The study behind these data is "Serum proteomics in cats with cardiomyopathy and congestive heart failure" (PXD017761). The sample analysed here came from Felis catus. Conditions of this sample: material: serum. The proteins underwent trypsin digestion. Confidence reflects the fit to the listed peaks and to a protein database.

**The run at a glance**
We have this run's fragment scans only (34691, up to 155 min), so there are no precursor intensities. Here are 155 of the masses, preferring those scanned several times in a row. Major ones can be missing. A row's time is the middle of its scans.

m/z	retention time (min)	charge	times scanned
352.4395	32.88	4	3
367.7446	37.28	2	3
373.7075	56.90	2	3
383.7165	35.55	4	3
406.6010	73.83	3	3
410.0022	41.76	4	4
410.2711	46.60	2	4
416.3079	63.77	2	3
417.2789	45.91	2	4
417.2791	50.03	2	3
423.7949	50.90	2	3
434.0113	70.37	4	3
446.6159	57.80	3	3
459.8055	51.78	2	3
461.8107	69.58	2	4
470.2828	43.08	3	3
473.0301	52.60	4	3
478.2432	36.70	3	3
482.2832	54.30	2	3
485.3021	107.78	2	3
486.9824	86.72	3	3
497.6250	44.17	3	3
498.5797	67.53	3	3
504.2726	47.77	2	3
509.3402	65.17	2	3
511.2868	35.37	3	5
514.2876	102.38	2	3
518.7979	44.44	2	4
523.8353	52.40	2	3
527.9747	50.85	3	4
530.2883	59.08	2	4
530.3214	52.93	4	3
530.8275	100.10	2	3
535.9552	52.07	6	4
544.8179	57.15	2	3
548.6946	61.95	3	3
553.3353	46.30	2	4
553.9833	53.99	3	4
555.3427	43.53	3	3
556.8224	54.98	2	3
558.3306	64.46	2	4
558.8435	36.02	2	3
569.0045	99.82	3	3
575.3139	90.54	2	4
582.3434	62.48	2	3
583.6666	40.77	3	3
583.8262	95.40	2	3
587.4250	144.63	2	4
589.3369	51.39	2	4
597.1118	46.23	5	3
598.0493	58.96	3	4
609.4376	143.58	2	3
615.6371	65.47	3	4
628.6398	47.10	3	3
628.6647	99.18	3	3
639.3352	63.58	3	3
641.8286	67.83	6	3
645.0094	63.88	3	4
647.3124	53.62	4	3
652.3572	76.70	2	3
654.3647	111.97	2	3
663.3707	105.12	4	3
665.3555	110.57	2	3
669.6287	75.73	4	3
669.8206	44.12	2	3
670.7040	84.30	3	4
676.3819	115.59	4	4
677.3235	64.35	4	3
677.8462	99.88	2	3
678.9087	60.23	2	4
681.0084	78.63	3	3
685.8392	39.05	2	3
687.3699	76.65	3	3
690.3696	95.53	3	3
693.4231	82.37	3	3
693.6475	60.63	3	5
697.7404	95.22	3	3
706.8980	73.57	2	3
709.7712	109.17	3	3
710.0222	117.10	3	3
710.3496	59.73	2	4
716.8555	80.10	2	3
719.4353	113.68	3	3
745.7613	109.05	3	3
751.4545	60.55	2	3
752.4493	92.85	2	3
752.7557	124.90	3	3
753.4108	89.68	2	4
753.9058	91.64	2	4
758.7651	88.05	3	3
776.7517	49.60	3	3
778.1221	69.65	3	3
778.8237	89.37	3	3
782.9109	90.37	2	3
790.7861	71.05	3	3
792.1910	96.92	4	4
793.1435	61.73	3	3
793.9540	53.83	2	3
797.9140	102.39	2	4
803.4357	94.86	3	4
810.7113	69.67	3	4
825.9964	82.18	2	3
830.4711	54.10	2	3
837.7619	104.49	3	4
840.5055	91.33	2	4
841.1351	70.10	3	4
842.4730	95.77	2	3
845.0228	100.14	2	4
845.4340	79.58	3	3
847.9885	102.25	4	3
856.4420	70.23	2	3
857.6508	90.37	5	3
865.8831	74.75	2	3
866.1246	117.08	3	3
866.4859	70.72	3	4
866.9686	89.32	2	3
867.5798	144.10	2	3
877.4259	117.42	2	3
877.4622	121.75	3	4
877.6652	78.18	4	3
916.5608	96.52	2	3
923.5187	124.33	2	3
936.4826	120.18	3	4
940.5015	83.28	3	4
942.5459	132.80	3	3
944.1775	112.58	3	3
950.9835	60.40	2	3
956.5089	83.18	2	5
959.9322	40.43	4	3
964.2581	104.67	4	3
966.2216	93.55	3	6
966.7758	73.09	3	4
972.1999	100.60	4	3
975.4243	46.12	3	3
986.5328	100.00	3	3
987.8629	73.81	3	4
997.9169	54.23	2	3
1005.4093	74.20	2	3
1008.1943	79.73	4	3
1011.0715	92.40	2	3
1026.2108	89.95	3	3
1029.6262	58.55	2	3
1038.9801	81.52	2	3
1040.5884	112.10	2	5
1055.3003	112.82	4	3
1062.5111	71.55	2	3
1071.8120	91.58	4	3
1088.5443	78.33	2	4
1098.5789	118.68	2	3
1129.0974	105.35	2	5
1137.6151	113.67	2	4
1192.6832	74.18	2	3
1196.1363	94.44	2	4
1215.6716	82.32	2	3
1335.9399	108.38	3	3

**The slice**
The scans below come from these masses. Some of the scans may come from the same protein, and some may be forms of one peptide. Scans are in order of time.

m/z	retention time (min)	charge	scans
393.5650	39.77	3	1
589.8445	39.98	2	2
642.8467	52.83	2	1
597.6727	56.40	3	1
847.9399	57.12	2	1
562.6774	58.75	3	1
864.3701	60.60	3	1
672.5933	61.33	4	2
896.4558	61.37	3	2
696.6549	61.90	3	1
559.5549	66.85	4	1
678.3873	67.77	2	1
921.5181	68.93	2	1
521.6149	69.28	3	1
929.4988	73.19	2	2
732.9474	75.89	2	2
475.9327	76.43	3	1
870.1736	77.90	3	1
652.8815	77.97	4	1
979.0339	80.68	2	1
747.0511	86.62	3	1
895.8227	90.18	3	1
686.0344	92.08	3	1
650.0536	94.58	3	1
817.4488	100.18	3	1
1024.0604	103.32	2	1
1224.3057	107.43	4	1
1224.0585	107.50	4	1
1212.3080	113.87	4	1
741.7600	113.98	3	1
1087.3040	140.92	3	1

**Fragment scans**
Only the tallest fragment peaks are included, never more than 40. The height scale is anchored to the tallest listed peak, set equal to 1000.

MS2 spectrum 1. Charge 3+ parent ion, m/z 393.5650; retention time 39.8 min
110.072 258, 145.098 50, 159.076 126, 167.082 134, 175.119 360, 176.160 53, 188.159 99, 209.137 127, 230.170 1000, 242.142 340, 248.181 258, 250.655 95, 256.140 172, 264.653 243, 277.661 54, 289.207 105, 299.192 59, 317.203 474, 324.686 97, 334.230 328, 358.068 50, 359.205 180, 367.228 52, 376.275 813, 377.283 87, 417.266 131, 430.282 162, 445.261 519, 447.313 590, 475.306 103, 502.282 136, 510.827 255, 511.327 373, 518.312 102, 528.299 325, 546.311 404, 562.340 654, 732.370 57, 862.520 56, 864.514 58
Fragment annotation: 230.170 cleaved tag, 289.207 a1, 317.203 b1, 359.205 y5-NH3(2+), 376.275 y1, 417.266 a2, 430.282 y2-NH3, 445.261 b2, 447.313 y2, 518.312 a3, 528.299 b3-H2O, 546.311 b3, 562.340 y3, 732.370 b5
Plausible peptides:
  [+229.1629]-SQTADAK[+229.1629]: 0.99

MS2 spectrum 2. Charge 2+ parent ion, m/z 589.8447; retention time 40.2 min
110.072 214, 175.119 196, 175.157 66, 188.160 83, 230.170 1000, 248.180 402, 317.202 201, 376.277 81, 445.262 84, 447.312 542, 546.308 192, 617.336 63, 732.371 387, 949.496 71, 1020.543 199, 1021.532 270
The same neutral mass as scan 1, at another charge and at about the same time. Shared peaks include that scan's b1, b2, b3, b5, y1 and y2.
Fragment annotation: 230.170 cleaved tag, 317.202 b1, 376.277 y1, 445.262 b2, 447.312 y2, 546.308 b3, 732.371 b5
Plausible peptides:
  [+229.1629]-SQTADAK[+229.1629]: 0.99

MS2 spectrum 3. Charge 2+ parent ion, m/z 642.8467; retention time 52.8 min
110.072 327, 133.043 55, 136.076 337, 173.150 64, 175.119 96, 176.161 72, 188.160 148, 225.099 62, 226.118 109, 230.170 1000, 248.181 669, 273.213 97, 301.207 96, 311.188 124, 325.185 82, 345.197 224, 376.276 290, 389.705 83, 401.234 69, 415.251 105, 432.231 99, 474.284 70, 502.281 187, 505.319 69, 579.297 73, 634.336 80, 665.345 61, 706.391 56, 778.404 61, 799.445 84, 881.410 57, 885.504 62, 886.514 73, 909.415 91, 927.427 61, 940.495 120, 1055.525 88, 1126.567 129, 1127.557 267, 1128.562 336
Fragment annotation: 230.170 cleaved tag, 345.197 b1, 376.276 y1, 432.231 b2, 505.319 y2, 579.297 b3, 634.336 precursor-NH3(2+), 706.391 y4, 909.415 b6, 940.495 y6
Plausible peptides:
  [+229.1629]-DSFSNEK[+229.1629]: 0.99

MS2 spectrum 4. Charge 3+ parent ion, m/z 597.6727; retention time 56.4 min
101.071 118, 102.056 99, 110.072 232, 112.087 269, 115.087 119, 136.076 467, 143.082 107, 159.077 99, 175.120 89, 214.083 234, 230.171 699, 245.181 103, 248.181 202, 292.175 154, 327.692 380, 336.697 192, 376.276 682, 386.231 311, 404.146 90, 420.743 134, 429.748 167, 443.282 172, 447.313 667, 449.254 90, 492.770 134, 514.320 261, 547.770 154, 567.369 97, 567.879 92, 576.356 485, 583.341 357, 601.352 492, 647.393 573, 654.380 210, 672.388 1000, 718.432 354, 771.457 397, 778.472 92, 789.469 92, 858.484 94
Fragment annotation: 102.056 Imm-E, 115.087 internal AA-CO, 143.082 internal AA, 159.077 internal AS, 230.171 cleaved tag, 376.276 y1, 386.231 y6-H2O(2+), 429.748 y7-H2O(2+), 443.282 b3, 447.313 y2, 514.320 b4, 576.356 y3, 583.341 b5-H2O, 601.352 b5, 647.393 y4, 654.380 b6-H2O, 672.388 b6, 718.432 y5, 771.457 b7, 789.469 y6, 858.484 b8
Plausible peptides:
  [+229.1629]-AAAASAVSGSAAAEAK[+229.1629]: 0.99

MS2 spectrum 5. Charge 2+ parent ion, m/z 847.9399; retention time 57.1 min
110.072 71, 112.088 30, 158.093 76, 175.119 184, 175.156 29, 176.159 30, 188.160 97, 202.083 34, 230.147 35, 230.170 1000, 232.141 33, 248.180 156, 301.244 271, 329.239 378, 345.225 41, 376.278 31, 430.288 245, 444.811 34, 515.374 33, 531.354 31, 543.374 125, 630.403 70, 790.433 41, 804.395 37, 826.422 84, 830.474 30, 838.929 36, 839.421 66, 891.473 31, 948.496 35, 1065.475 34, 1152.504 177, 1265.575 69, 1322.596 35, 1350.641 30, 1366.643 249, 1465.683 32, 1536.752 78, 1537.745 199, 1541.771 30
Fragment annotation: 112.088 Imm-R-NH3, 158.093 y1-NH3, 175.119 y1, 202.083 internal SN, 230.170 cleaved tag, 232.141 y2, 301.244 a1, 329.239 b1, 345.225 y3, 430.288 b2, 515.374 a3, 543.374 b3, 630.403 b4, 790.433 b5, 804.395 y8, 838.929 precursor-H2O(2+), 839.421 precursor-NH3(2+), 891.473 b6, 948.496 b7, 1065.475 y10, 1152.504 y11, 1265.575 y12, 1350.641 b11, 1366.643 y13
Plausible peptides:
  [+229.1629]-VTISC[+57.0215]TGSNSNIGR: 0.99

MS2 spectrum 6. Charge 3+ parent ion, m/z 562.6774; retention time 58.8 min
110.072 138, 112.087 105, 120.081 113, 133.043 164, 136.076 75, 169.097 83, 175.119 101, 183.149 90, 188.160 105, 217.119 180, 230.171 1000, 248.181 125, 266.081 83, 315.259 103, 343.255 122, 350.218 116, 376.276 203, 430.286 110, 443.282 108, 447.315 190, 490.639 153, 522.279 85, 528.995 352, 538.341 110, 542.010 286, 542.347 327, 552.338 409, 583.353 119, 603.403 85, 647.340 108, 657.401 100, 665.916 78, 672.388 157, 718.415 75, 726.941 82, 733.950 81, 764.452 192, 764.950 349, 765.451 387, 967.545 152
Fragment annotation: 112.087 Imm-R-NH3, 133.043 Imm-C(cam), 217.119 y2, 230.171 cleaved tag, 315.259 a1, 343.255 b1, 430.286 b2, 552.338 b6(2+), 583.353 y5, 647.340 b4, 657.401 b8(2+), 672.388 y10(2+), 726.941 b9-NH3(2+)
Plausible peptides:
  [+229.1629]-LSC[+57.0215]GVK[+229.1629]PIRPT: 0.99

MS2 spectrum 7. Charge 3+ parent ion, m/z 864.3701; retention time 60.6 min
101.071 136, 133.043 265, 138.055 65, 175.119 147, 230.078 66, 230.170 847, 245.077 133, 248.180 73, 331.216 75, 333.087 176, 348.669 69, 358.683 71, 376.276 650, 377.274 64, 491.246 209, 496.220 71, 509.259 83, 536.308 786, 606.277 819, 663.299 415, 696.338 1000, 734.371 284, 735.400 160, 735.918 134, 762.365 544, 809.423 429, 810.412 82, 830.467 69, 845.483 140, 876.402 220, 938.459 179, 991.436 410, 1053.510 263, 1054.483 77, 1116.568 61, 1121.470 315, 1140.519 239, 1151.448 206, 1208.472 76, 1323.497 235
Fragment annotation: 101.071 Imm-Q, 133.043 Imm-C(cam), 230.078 internal ND, 230.170 cleaved tag, 245.077 internal DE, 331.216 b1, 333.087 internal C[+57.0215]N[+0.9840]G, 348.669 y3(2+), 376.276 y1, 491.246 b2, 536.308 y2, 606.277 b3, 663.299 b4, 696.338 y3, 734.371 a5, 762.365 b5, 809.423 y4, 876.402 b6, 938.459 y5, 991.436 b7, 1053.510 y6, 1140.519 y7, 1151.448 b8, 1208.472 b9, 1323.497 b10
Plausible peptides:
  [+229.1629]-TC[+57.0215]N[+0.9840]GVNDC[+57.0215]GDQSDELC[+57.0215]C[+57.0215]K[+229.1629]: 0.99

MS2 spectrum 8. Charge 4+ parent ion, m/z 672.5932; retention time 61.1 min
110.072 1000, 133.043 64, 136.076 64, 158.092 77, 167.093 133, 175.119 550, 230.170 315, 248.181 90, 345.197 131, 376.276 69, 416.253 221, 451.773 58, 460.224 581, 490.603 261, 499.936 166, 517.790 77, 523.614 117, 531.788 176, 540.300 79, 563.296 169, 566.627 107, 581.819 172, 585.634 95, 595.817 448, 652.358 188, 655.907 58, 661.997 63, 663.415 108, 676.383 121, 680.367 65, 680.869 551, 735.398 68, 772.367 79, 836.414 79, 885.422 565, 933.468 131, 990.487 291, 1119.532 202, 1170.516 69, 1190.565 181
Fragment annotation: 110.072 Imm-H, 133.043 Imm-C(cam), 158.092 y1-NH3, 175.119 y1, 230.170 cleaved tag, 416.253 b3(2+), 451.773 b4(2+), 499.936 b9(3+), 523.614 b10(3+), 531.788 b5(2+), 563.296 y5, 566.627 b11(3+), 585.634 b12(3+), 595.817 b6(2+), 652.358 b7(2+), 676.383 y6, 680.869 b8(2+), 836.414 y7, 933.468 y8, 990.487 y9, 1119.532 y10, 1190.565 y11
Plausible peptides:
  [+229.1629]-K[+229.1629]EDAC[+57.0215]QLGHAEGPC[+57.0215]LGMVTR: 0.99

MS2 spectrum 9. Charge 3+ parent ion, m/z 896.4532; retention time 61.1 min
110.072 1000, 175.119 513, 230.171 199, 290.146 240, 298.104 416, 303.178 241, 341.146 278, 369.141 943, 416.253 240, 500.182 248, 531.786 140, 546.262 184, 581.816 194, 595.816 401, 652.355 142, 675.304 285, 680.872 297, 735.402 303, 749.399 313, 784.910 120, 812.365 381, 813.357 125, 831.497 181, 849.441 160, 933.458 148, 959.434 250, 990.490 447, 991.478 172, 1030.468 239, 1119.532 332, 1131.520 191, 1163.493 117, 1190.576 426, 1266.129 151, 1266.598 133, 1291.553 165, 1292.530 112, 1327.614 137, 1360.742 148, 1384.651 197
The same neutral mass as scan 8, at another charge and at about the same time. The peaks in common include that scan's b6(2+), b7(2+), b8(2+), y1, y8, y9, y10 and y11.
Fragment annotation: 110.072 Imm-H, 175.119 y1, 230.171 cleaved tag, 416.253 b3(2+), 531.786 b5(2+), 546.262 y5-NH3, 595.816 b6(2+), 652.355 b7(2+), 680.872 b8(2+), 749.399 b9(2+), 784.910 b10(2+), 831.497 b3, 849.441 b11(2+), 933.458 y8, 990.490 y9, 1119.532 y10, 1190.576 y11, 1327.614 y12, 1360.742 b8, 1384.651 y13
Plausible peptides:
  [+229.1629]-K[+229.1629]EDAC[+57.0215]QLGHAEGPC[+57.0215]LGMVTR: 0.99

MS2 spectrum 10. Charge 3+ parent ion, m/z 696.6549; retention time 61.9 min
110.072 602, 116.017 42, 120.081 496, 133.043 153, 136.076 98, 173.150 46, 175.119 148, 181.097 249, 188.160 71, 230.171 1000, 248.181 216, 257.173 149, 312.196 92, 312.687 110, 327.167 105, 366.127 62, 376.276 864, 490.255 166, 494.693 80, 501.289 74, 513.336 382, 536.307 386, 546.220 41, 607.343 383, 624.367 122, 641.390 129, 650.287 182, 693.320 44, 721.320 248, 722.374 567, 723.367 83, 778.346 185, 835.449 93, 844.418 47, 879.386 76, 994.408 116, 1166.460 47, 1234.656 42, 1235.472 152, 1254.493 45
Fragment annotation: 133.043 Imm-C(cam), 230.171 cleaved tag, 376.276 y1, 490.255 b2, 536.307 y2, 607.343 y3, 650.287 b3, 721.320 b4, 722.374 y4, 778.346 b5, 835.449 y5, 879.386 b6, 994.408 b7, 1166.460 b9, 1235.472 b10-H2O
Plausible peptides:
  [+229.1629]-MEC[+57.0215]AGTDDGSIDAC[+57.0215]K[+229.1629]: 0.99

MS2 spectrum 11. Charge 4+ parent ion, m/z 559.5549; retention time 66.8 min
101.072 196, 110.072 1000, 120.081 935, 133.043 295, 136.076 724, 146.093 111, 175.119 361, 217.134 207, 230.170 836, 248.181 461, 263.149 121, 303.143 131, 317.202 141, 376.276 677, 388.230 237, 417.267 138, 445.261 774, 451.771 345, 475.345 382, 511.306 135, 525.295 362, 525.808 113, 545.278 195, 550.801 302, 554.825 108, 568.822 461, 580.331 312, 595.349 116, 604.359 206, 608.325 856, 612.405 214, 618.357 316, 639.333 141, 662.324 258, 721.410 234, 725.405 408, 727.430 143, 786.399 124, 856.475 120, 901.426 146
Fragment annotation: 110.072 Imm-H, 120.081 Imm-F, 175.119 y1, 230.170 cleaved tag, 263.149 y4(2+), 388.230 y3, 451.771 b4(2+), 525.295 y4, 545.278 b3, 568.822 b6(2+), 618.357 b7(2+), 639.333 y5, 725.405 b9(2+), 786.399 y6, 901.426 y7
Plausible peptides:
  [+229.1629]-AEDK[+229.1629]FSVVDFNHNVR: 0.99

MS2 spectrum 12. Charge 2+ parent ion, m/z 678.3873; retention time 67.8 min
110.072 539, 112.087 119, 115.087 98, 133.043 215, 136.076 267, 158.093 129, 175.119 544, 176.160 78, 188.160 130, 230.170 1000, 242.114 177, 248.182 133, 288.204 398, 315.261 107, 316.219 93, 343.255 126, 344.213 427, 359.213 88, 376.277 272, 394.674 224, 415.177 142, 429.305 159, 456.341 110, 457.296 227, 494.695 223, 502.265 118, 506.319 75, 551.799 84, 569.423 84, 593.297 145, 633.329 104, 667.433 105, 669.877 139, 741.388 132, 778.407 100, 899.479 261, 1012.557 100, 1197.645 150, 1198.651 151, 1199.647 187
Fragment annotation: 112.087 Imm-R-NH3, 133.043 Imm-C(cam), 158.093 y1-NH3, 175.119 y1, 230.170 cleaved tag, 316.219 a1, 344.213 b1, 415.177 y3-NH3, 429.305 a2, 457.296 b2, 667.433 b4, 669.877 precursor-NH3(2+), 899.479 y8, 1012.557 y9
Plausible peptides:
  [+229.1629]-NLPIVTGPC[+57.0215]R: 0.70

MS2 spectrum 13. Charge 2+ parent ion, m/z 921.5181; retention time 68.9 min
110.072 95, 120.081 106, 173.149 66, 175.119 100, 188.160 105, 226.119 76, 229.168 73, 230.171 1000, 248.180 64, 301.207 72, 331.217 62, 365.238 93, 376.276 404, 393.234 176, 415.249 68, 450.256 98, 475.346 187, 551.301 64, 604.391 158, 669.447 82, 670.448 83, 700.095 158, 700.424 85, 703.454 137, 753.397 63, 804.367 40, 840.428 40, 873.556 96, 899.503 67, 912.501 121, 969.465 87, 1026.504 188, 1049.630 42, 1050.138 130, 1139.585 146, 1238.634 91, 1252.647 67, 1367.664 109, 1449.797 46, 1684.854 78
Fragment annotation: 230.171 cleaved tag, 365.238 a1, 376.276 y1, 393.234 b1, 450.256 b2, 475.346 y2, 551.301 b3, 604.391 y3, 703.454 y4, 753.397 b5, 840.428 b6, 873.556 y6, 912.501 precursor-H2O(2+), 969.465 b7, 1026.504 b8, 1139.585 b9, 1238.634 b10, 1367.664 b11, 1449.797 y12
Plausible peptides:
  [+229.1629]-YGTTTSEGIVEVK[+229.1629]: 0.99

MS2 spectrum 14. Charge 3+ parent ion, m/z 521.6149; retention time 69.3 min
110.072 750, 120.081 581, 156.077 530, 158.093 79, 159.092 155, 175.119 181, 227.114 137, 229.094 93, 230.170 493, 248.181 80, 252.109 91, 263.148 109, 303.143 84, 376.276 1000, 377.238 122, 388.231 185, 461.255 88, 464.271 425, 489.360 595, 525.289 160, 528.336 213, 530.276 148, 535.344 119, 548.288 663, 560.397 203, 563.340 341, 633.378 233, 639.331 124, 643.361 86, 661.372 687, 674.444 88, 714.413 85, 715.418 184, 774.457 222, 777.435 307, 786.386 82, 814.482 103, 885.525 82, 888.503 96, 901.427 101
Relative to scan 11, this peptide measures about 672.37 Da lighter. Recurring here: that scan's y1, y3, y4, y4(2+), y5 and y7.
Fragment annotation: 110.072 Imm-H, 120.081 Imm-F, 158.093 y1-NH3, 175.119 y1, 230.170 cleaved tag, 263.148 y4(2+), 377.238 b1, 388.231 y3, 464.271 b2, 525.289 y4, 535.344 a3, 563.340 b3, 639.331 y5, 777.435 b5, 901.427 y7
Plausible peptides:
  [+229.1629]-FSVVDFNHNVR: 0.99
Looks chimeric with: [+229.1629]-SSGSLLNNAIK[+229.1629], 3+, precursor 521.32. Ions: 376.276 y1, 461.255 b3, 489.360 y2, 548.288 b4, 560.397 y3, 661.372 b5, 674.444 y4, 774.457 b6, 888.503 b7

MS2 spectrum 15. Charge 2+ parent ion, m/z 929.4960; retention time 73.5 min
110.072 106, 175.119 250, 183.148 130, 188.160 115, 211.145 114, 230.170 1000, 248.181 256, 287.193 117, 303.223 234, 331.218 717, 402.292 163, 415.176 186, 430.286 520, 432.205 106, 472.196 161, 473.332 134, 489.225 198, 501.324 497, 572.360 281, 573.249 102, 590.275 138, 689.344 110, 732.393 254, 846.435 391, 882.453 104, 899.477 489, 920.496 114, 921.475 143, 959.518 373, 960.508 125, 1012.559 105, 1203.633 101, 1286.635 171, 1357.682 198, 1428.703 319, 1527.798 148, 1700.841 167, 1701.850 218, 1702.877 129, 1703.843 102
Fragment annotation: 175.119 y1, 183.148 internal LP-CO, 211.145 internal LP, 230.170 cleaved tag, 303.223 a1, 331.218 b1, 402.292 a2, 415.176 y3-NH3, 430.286 b2, 432.205 y3, 472.196 y4-NH3, 473.332 a3, 489.225 y4, 501.324 b3, 572.360 b4, 573.249 y5-NH3, 590.275 y5, 689.344 y6, 732.393 b5, 846.435 b6, 882.453 y8-NH3, 899.477 y8, 920.496 precursor-H2O(2+), 959.518 b7, 1012.559 y9, 1286.635 y11, 1357.682 y12, 1428.703 y13
Plausible peptides:
  [+229.1629]-TVAAC[+57.0215]NLPIVTGPC[+57.0215]R: 0.99

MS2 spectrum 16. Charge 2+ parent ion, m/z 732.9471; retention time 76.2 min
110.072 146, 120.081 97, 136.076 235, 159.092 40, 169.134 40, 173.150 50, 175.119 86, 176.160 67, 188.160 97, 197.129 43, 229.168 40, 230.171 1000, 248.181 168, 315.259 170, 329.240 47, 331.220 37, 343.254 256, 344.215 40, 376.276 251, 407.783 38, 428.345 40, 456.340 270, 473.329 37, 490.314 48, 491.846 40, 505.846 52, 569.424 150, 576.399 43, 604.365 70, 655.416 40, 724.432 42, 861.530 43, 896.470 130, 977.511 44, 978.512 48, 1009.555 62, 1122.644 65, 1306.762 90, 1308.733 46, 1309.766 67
Fragment annotation: 136.076 Imm-Y, 230.171 cleaved tag, 315.259 a1, 343.254 b1, 376.276 y1, 428.345 a2, 456.340 b2, 490.314 y2, 569.424 b3, 604.365 y3, 724.432 precursor-NH3(2+), 861.530 b5, 896.470 y5, 1009.555 y6, 1122.644 y7
Plausible peptides:
  [+229.1629]-LLIYENNK[+229.1629]: 0.99

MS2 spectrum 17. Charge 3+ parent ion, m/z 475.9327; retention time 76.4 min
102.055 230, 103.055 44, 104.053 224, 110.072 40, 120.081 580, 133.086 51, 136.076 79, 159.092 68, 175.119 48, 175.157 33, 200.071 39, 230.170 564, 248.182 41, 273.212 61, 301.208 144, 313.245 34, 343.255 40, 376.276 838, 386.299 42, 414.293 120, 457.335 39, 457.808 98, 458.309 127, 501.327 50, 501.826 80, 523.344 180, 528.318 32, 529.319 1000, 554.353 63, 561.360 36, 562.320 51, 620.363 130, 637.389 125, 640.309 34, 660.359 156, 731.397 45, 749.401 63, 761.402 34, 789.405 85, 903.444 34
Fragment annotation: 102.055 Imm-E, 104.053 Imm-M, 120.081 Imm-F, 230.170 cleaved tag, 273.212 a1, 301.208 b1, 376.276 y1, 386.299 a2, 414.293 b2, 501.327 a3, 523.344 y2, 529.319 b3, 620.363 y3-NH3, 637.389 y3, 660.359 b4, 749.401 y4-NH3, 761.402 a5, 789.405 b5, 903.444 b6
Plausible peptides:
  [+229.1629]-ALDMENFK[+229.1629]: 0.99

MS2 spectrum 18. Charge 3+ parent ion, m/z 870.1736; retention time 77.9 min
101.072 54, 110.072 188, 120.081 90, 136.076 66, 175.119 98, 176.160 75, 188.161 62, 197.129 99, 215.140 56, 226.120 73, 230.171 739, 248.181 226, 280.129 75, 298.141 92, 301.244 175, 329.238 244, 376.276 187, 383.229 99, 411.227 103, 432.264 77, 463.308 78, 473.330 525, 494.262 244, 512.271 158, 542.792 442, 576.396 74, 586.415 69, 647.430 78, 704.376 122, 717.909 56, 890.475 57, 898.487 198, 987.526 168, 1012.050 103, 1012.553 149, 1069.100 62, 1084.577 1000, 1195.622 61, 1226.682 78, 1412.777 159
Fragment annotation: 101.072 Imm-Q, 120.081 Imm-F, 230.171 cleaved tag, 301.244 a1, 329.238 b1, 376.276 y1, 473.330 y2, 586.415 y3, 717.909 b11(2+), 898.487 b14(2+), 1012.050 b16(2+), 1012.553 b16(2+) 13C
Plausible peptides:
  [+229.1629]-VVNNSPRPQNVVFDVQIPK[+229.1629]: 0.90

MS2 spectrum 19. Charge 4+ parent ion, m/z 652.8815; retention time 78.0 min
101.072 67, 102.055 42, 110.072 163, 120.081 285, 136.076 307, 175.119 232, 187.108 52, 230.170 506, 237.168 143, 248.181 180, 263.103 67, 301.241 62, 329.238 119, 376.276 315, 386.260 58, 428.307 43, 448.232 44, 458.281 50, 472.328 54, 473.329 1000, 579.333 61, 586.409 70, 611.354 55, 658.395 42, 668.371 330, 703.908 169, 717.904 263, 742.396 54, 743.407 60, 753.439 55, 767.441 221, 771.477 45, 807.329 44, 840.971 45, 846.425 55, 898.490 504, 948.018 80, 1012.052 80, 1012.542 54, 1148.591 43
Same neutral mass as scan 18, in a different charge state and at about the same time. The peaks in common include that scan's b1, b11(2+), b14(2+), b16(2+), y1, y2 and y3.
Fragment annotation: 101.072 Imm-Q, 120.081 Imm-F, 230.170 cleaved tag, 237.168 y2(2+), 263.103 internal FD, 301.241 a1, 329.238 b1, 376.276 y1, 428.307 b2, 473.329 y2, 586.409 y3, 611.354 b9(2+), 668.371 b10(2+), 717.904 b11(2+), 767.441 b12(2+), 840.971 b13(2+), 898.490 b14(2+), 948.018 b15(2+), 1012.052 b16(2+)
Plausible peptides:
  [+229.1629]-VVNNSPRPQNVVFDVQIPK[+229.1629]: 0.99

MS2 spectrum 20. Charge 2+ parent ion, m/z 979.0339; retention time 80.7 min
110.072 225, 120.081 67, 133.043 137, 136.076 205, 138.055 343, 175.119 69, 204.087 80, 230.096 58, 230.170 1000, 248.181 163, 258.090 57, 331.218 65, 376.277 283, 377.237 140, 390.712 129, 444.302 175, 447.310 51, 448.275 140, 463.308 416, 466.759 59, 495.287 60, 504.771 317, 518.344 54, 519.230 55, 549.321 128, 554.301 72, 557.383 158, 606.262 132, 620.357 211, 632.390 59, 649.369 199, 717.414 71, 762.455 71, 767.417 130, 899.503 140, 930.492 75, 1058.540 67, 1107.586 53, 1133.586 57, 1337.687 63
Fragment annotation: 110.072 Imm-H, 120.081 Imm-F, 136.076 Imm-Y, 230.170 cleaved tag, 376.277 y1, 377.237 b1, 448.275 b2, 463.308 y2, 549.321 b3, 620.357 b4, 649.369 y4, 762.455 y5, 767.417 b5, 899.503 y6, 930.492 b6, 1058.540 b7, 1337.687 y9
Plausible peptides:
  [+229.1629]-FATAFYQHLADSK[+229.1629]: 0.99

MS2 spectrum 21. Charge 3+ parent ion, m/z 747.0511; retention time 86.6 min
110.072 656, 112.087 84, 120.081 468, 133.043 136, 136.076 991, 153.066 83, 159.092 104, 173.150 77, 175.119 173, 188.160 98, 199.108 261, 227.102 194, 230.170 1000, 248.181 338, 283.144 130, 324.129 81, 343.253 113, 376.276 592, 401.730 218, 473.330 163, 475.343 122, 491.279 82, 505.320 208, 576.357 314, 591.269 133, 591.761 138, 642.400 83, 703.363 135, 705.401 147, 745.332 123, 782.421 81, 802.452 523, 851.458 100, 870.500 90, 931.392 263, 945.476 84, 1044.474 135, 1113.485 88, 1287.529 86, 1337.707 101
Fragment annotation: 120.081 Imm-F, 136.076 Imm-Y, 230.170 cleaved tag, 376.276 y1, 491.279 b2, 505.320 y2, 703.363 b4, 782.421 y4, 945.476 y5
Plausible peptides:
  [+229.1629]-NFPDLN[+0.9840]TYVYYNEK[+229.1629]: 0.60

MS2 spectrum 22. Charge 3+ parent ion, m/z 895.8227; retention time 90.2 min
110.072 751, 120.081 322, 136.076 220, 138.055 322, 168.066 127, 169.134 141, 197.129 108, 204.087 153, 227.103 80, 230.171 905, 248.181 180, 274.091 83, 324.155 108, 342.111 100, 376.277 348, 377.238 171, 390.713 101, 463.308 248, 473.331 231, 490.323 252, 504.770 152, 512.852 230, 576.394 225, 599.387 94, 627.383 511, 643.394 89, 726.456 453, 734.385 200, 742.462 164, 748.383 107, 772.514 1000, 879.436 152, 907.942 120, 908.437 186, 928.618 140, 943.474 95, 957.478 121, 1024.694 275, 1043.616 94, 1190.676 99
Fragment annotation: 110.072 Imm-H, 120.081 Imm-F, 169.134 internal VP-CO, 197.129 internal VP, 230.171 cleaved tag, 376.277 y1, 377.238 b1, 463.308 y2, 490.323 b2, 576.394 y3, 599.387 a3, 627.383 b3, 726.456 b4, 748.383 b11(2+), 772.514 y5, 879.436 b13(2+), 907.942 b14(2+), 908.437 b14(2+) 13C, 928.618 y7, 957.478 b15(2+), 1043.616 y8
Plausible peptides:
  [+229.1629]-FLHVPDTFDGHFDGVPVLSK[+229.1629]: 0.99

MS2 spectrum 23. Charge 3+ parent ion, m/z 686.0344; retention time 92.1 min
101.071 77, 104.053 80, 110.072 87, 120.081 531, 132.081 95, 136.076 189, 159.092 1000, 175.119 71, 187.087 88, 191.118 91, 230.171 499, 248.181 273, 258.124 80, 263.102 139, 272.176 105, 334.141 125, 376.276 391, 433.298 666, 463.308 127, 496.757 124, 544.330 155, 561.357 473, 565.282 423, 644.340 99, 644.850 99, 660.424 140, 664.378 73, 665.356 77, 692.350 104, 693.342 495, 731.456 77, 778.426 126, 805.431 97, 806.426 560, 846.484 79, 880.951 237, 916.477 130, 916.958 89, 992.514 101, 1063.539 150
Fragment annotation: 101.071 Imm-Q, 120.081 Imm-F, 136.076 Imm-Y, 159.092 Imm-W, 230.171 cleaved tag, 258.124 internal WA, 263.102 internal FD, 334.141 internal AFD, 376.276 y1, 433.298 y2, 544.330 y3-NH3, 561.357 y3, 565.282 b3, 660.424 y4, 693.342 b4, 731.456 y5, 778.426 a5, 806.426 b5, 846.484 y6, 992.514 b6, 1063.539 b7
Plausible peptides:
  [+229.1629]-GYN[+0.9840]QLWAFDAVQGK[+229.1629]: 0.95

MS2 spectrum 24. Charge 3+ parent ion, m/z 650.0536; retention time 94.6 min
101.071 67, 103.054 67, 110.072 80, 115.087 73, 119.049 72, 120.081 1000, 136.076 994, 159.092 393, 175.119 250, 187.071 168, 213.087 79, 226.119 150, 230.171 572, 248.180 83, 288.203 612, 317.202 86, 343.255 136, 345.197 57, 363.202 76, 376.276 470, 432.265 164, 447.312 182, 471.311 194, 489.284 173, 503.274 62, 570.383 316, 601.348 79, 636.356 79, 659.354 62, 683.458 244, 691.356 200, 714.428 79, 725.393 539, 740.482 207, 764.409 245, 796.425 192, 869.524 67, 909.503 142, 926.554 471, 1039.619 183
Fragment annotation: 101.071 Imm-Q, 175.119 y1, 230.171 cleaved tag, 288.203 y2, 343.255 b1, 363.202 y6(2+), 471.311 b2, 570.383 b3, 683.458 b4, 725.393 y6, 740.482 b5, 796.425 y7, 869.524 b6, 909.503 y8, 926.554 b7, 1039.619 b8
Plausible peptides:
  [+229.1629]-LQVLGEGLLAPQPDLR: 0.99

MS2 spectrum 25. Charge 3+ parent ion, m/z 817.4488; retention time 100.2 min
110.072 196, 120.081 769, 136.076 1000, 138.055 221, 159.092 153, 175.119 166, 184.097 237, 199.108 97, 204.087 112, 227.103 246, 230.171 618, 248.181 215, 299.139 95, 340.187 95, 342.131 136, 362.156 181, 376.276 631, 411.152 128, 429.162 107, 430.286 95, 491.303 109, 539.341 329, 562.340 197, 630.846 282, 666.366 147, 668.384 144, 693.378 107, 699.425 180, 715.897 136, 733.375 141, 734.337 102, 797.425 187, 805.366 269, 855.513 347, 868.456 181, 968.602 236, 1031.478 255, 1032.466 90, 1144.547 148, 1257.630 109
Fragment annotation: 120.081 Imm-F, 230.171 cleaved tag, 340.187 internal IPE, 342.131 internal PED, 376.276 y1, 429.162 internal PEDS, 430.286 a2, 491.303 y2, 562.340 y3, 693.378 y4, 699.425 b5, 855.513 b7, 968.602 b8
Plausible peptides:
  [+229.1629]-EVALGVGIPEDSIFTMADK[+229.1629]: 0.90

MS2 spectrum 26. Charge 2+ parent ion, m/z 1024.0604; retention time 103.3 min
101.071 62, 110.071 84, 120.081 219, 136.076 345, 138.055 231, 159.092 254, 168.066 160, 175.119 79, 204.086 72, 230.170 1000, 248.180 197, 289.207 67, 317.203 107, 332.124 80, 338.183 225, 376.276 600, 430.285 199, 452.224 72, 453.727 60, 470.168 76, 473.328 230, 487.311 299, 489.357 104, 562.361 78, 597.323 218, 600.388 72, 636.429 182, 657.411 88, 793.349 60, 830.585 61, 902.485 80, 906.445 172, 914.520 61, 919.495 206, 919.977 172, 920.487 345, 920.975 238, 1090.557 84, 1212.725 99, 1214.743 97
Fragment annotation: 120.081 Imm-F, 136.076 Imm-Y, 230.170 cleaved tag, 289.207 a1, 317.203 b1, 376.276 y1, 430.285 b2, 487.311 b3, 489.357 y2, 600.388 b4, 636.429 y3, 657.411 b5, 914.520 y5, 919.495 b7
Plausible peptides:
  [+229.1629]-SLGIGFDVDYDFLK[+229.1629]: 0.99

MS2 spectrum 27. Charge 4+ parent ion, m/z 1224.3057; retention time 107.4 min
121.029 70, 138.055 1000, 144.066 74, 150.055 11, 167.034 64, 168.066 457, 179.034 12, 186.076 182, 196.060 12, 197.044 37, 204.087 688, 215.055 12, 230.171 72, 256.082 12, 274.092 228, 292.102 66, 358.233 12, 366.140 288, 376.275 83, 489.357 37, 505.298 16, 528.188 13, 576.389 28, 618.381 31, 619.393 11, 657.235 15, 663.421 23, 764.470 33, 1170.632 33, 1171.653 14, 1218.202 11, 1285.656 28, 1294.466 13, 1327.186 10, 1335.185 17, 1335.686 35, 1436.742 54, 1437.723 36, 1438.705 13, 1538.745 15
Fragment annotation: 138.055 oxonium HexNAc fragment, 144.066 oxonium HexNAc fragment, 168.066 oxonium HexNAc-2H2O, 186.076 oxonium HexNAc-H2O, 204.087 oxonium HexNAc, 230.171 cleaved tag, 358.233 b2, 366.140 oxonium HexHexNAc, 376.275 y1, 489.357 y2, 505.298 b3, 528.188 oxonium Hex2HexNAc, 576.389 y3, 618.381 b4, 663.421 y4, 764.470 y5, 1285.656 b10, 1335.185 Y0(2+), 1335.686 Y0(2+) 13C, 1436.742 Y1(2+), 1538.745 b13-H2O
Plausible peptides:
  [+229.1629]-GAFISNFSMTVDGTTFTSSIK[+229.1629] carrying about 2223 Da of N-glycan of unsettled composition, taking the precursor as the M+2 isotope peak: 0.90

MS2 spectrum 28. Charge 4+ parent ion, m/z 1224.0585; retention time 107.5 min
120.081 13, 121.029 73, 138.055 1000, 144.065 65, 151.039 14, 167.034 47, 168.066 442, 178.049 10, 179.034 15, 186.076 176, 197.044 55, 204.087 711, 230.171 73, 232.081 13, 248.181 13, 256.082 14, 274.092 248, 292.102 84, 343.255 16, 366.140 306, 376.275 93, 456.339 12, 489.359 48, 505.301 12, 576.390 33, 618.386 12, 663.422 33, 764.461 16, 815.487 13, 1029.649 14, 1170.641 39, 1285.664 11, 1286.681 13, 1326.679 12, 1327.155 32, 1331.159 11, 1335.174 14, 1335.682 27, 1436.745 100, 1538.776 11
Fragment annotation: 120.081 Imm-F, 138.055 oxonium HexNAc fragment, 144.065 oxonium HexNAc fragment, 168.066 oxonium HexNAc-2H2O, 186.076 oxonium HexNAc-H2O, 204.087 oxonium HexNAc, 230.171 cleaved tag, 366.140 oxonium HexHexNAc, 376.275 y1, 489.359 y2, 505.301 b3, 576.390 y3, 618.386 b4, 663.422 y4, 764.461 y5, 1170.641 y9, 1285.664 b10, 1335.174 Y0(2+), 1335.682 Y0(2+) 13C, 1436.745 Y1(2+), 1538.776 b13-H2O
Plausible peptides:
  [+229.1629]-GAFISNFSMTVDGTTFTSSIK[+229.1629] plus an N-glycan near 2223 Da; its composition is open, taking the precursor as the M+1 isotope peak: 0.90

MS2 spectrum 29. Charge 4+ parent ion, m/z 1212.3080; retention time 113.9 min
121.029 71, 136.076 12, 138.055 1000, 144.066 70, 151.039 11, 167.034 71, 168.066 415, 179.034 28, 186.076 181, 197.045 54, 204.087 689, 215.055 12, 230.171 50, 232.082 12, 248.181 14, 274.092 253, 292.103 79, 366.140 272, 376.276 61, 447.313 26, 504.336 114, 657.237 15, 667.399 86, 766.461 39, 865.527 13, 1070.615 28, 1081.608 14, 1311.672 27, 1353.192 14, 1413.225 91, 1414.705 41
Fragment annotation: 136.076 Imm-Y, 138.055 oxonium HexNAc fragment, 144.066 oxonium HexNAc fragment, 168.066 oxonium HexNAc-2H2O, 186.076 oxonium HexNAc-H2O, 204.087 oxonium HexNAc, 230.171 cleaved tag, 366.140 oxonium HexHexNAc, 376.276 y1, 447.313 y2, 504.336 y3, 667.399 y4, 766.461 y5, 865.527 y6, 1081.608 y8, 1311.672 Y0(2+), 1413.225 Y1(2+)
Plausible peptides:
  [+229.1629]-SITFNETYQDISEVVYGAK[+229.1629] plus an N-glycan near 2223 Da; its composition is open, taking the precursor as the M+1 isotope peak: 0.90

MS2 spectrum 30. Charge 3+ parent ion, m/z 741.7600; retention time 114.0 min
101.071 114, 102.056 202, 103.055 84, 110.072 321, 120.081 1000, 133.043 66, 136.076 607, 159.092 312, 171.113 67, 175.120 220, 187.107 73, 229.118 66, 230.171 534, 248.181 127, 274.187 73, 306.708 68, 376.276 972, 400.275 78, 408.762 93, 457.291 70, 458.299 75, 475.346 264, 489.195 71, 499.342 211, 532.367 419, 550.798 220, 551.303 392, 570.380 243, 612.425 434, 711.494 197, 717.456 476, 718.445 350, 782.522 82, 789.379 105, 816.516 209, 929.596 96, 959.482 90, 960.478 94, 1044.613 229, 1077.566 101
Fragment annotation: 120.081 Imm-F, 159.092 Imm-W, 187.107 internal VS, 229.118 internal ID, 230.171 cleaved tag, 376.276 y1, 457.291 b2, 475.346 y2, 532.367 y3, 570.380 b3, 717.456 b4, 718.445 y4, 816.516 b5, 929.596 b6, 1044.613 b7
Plausible peptides:
  [+229.1629]-NILFVIDVSGSMWGVK[+229.1629]: 0.99

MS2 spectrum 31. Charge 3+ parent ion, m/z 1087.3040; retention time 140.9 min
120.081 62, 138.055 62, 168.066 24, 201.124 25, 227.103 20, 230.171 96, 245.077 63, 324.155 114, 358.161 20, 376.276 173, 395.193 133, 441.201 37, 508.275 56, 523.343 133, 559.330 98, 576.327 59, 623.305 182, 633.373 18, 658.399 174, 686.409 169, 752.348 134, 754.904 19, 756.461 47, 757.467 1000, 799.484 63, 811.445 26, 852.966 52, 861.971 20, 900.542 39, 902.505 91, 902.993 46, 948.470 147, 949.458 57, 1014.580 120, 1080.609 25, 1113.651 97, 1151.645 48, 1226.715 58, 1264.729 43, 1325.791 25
Fragment annotation: 120.081 Imm-F, 201.124 internal TV, 227.103 internal PE, 230.171 cleaved tag, 245.077 internal DE, 324.155 internal PPE, 358.161 internal IDE, 376.276 y1, 395.193 internal PPEA, 508.275 internal PPEAI, 523.343 y2, 559.330 b3, 623.305 internal PPEAID, 658.399 b4, 686.409 y3, 757.467 b5, 799.484 y4, 900.542 y5, 1014.580 y6, 1080.609 b8, 1113.651 y7, 1151.645 b9, 1226.715 y8, 1264.729 b10, 1325.791 y9
Plausible peptides:
  [+229.1629]-ITDVVPPEAIDELTVLVLVNTIYFK[+229.1629]: 0.99

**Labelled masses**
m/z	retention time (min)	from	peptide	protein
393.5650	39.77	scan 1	[+229.1629]-SQTADAK[+229.1629]	ITIH2
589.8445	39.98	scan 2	[+229.1629]-SQTADAK[+229.1629]	ITIH2
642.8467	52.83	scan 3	[+229.1629]-DSFSNEK[+229.1629]	ATRN
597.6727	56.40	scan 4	[+229.1629]-AAAASAVSGSAAAEAK[+229.1629]	ATRN
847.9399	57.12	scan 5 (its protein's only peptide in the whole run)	[+229.1629]-VTISC[+57.0215]TGSNSNIGR	Ig lambda variable (A0A291NHA9) (rests on one peptide)
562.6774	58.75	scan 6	[+229.1629]-LSC[+57.0215]GVK[+229.1629]PIRPT	CFI
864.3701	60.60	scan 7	[+229.1629]-TC[+57.0215]N[+0.9840]GVNDC[+57.0215]GDQSDELC[+57.0215]C[+57.0215]K[+229.1629]	CFI
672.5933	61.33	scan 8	[+229.1629]-K[+229.1629]EDAC[+57.0215]QLGHAEGPC[+57.0215]LGMVTR	AMBP
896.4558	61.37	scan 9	[+229.1629]-K[+229.1629]EDAC[+57.0215]QLGHAEGPC[+57.0215]LGMVTR	AMBP
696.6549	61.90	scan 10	[+229.1629]-MEC[+57.0215]AGTDDGSIDAC[+57.0215]K[+229.1629]	CFI
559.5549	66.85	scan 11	[+229.1629]-AEDK[+229.1629]FSVVDFNHNVR	ITIH2
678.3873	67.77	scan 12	[+229.1629]-NLPIVTGPC[+57.0215]R (uncertain)	AMBP, if the peptide is right
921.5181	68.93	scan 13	[+229.1629]-YGTTTSEGIVEVK[+229.1629]	CFI
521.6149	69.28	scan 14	[+229.1629]-FSVVDFNHNVR	ITIH2
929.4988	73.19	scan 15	[+229.1629]-TVAAC[+57.0215]NLPIVTGPC[+57.0215]R	AMBP
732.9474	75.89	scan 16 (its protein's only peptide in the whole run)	[+229.1629]-LLIYENNK[+229.1629]	Ig lambda variable (A0A291NH73) (rests on one peptide)
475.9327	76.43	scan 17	[+229.1629]-ALDMENFK[+229.1629]	ITIH2
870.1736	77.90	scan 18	[+229.1629]-VVNNSPRPQNVVFDVQIPK[+229.1629]	ITIH2
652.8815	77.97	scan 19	[+229.1629]-VVNNSPRPQNVVFDVQIPK[+229.1629]	ITIH2
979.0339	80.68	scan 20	[+229.1629]-FATAFYQHLADSK[+229.1629]	SERPINC1
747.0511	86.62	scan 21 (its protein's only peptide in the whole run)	[+229.1629]-NFPDLN[+0.9840]TYVYYNEK[+229.1629] (uncertain)	ERLIN1, if the peptide is right (rests on one peptide)
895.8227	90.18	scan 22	[+229.1629]-FLHVPDTFDGHFDGVPVLSK[+229.1629]	ITIH2
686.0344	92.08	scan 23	[+229.1629]-GYN[+0.9840]QLWAFDAVQGK[+229.1629]	AMBP
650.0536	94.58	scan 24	[+229.1629]-LQVLGEGLLAPQPDLR	LRG1
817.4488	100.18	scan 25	[+229.1629]-EVALGVGIPEDSIFTMADK[+229.1629]	AMBP
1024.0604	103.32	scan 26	[+229.1629]-SLGIGFDVDYDFLK[+229.1629]	ITIH2
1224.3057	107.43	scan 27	[+229.1629]-GAFISNFSMTVDGTTFTSSIK[+229.1629] plus an N-glycan near 2223 Da; its composition is open, taking the precursor as the M+2 isotope peak	ITIH2
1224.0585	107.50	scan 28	[+229.1629]-GAFISNFSMTVDGTTFTSSIK[+229.1629] with an N-glycan of about 2223 Da, composition not settled, taking the precursor as the M+1 isotope peak	ITIH2
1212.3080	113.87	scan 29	[+229.1629]-SITFNETYQDISEVVYGAK[+229.1629] carrying about 2223 Da of N-glycan of unsettled composition, taking the precursor as the M+1 isotope peak	SERPINC1
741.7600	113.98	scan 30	[+229.1629]-NILFVIDVSGSMWGVK[+229.1629]	ITIH2
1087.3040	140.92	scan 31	[+229.1629]-ITDVVPPEAIDELTVLVLVNTIYFK[+229.1629]	SERPINC1

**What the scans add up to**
- Scans 1, 2, 11, 14, 17, 18, 19, 22, 26, 27, 28 and 30: 9 peptides of Inter-alpha-trypsin inhibitor heavy chain 2 (ITIH2, A0ABI7Y5K4). These scans cover residues 94-133, 159-166, 223-242, 310-325, 342-356, 368-374 and 450-463 of its 946 residues.
- Scans 3 and 4: 2 peptides of Attractin (ATRN, A0ABI7Y719). These scans cover residues 73-88 and 1225-1231 of its 1418 residues.
- Scans 6, 7, 10 and 13: 4 peptides of Acrosin (CFI, A0ABI7ZBP8). These scans cover residues 135-147, 259-276, 361-371 and 588-602 of its 663 residues.
- Scans 8, 9, 15, 23 and 25: 4 peptides of Protein AMBP (AMBP, E1CJT2). These scans cover residues 167-185, 227-246 and 283-311 of its 352 residues. Scan 12 may belong here too.
- Scans 20, 29 and 31: 3 peptides of Serpin family C member 1 (SERPINC1, A0ABI7WBH0). These scans cover residues 90-102, 183-201 and 230-254 of its 449 residues.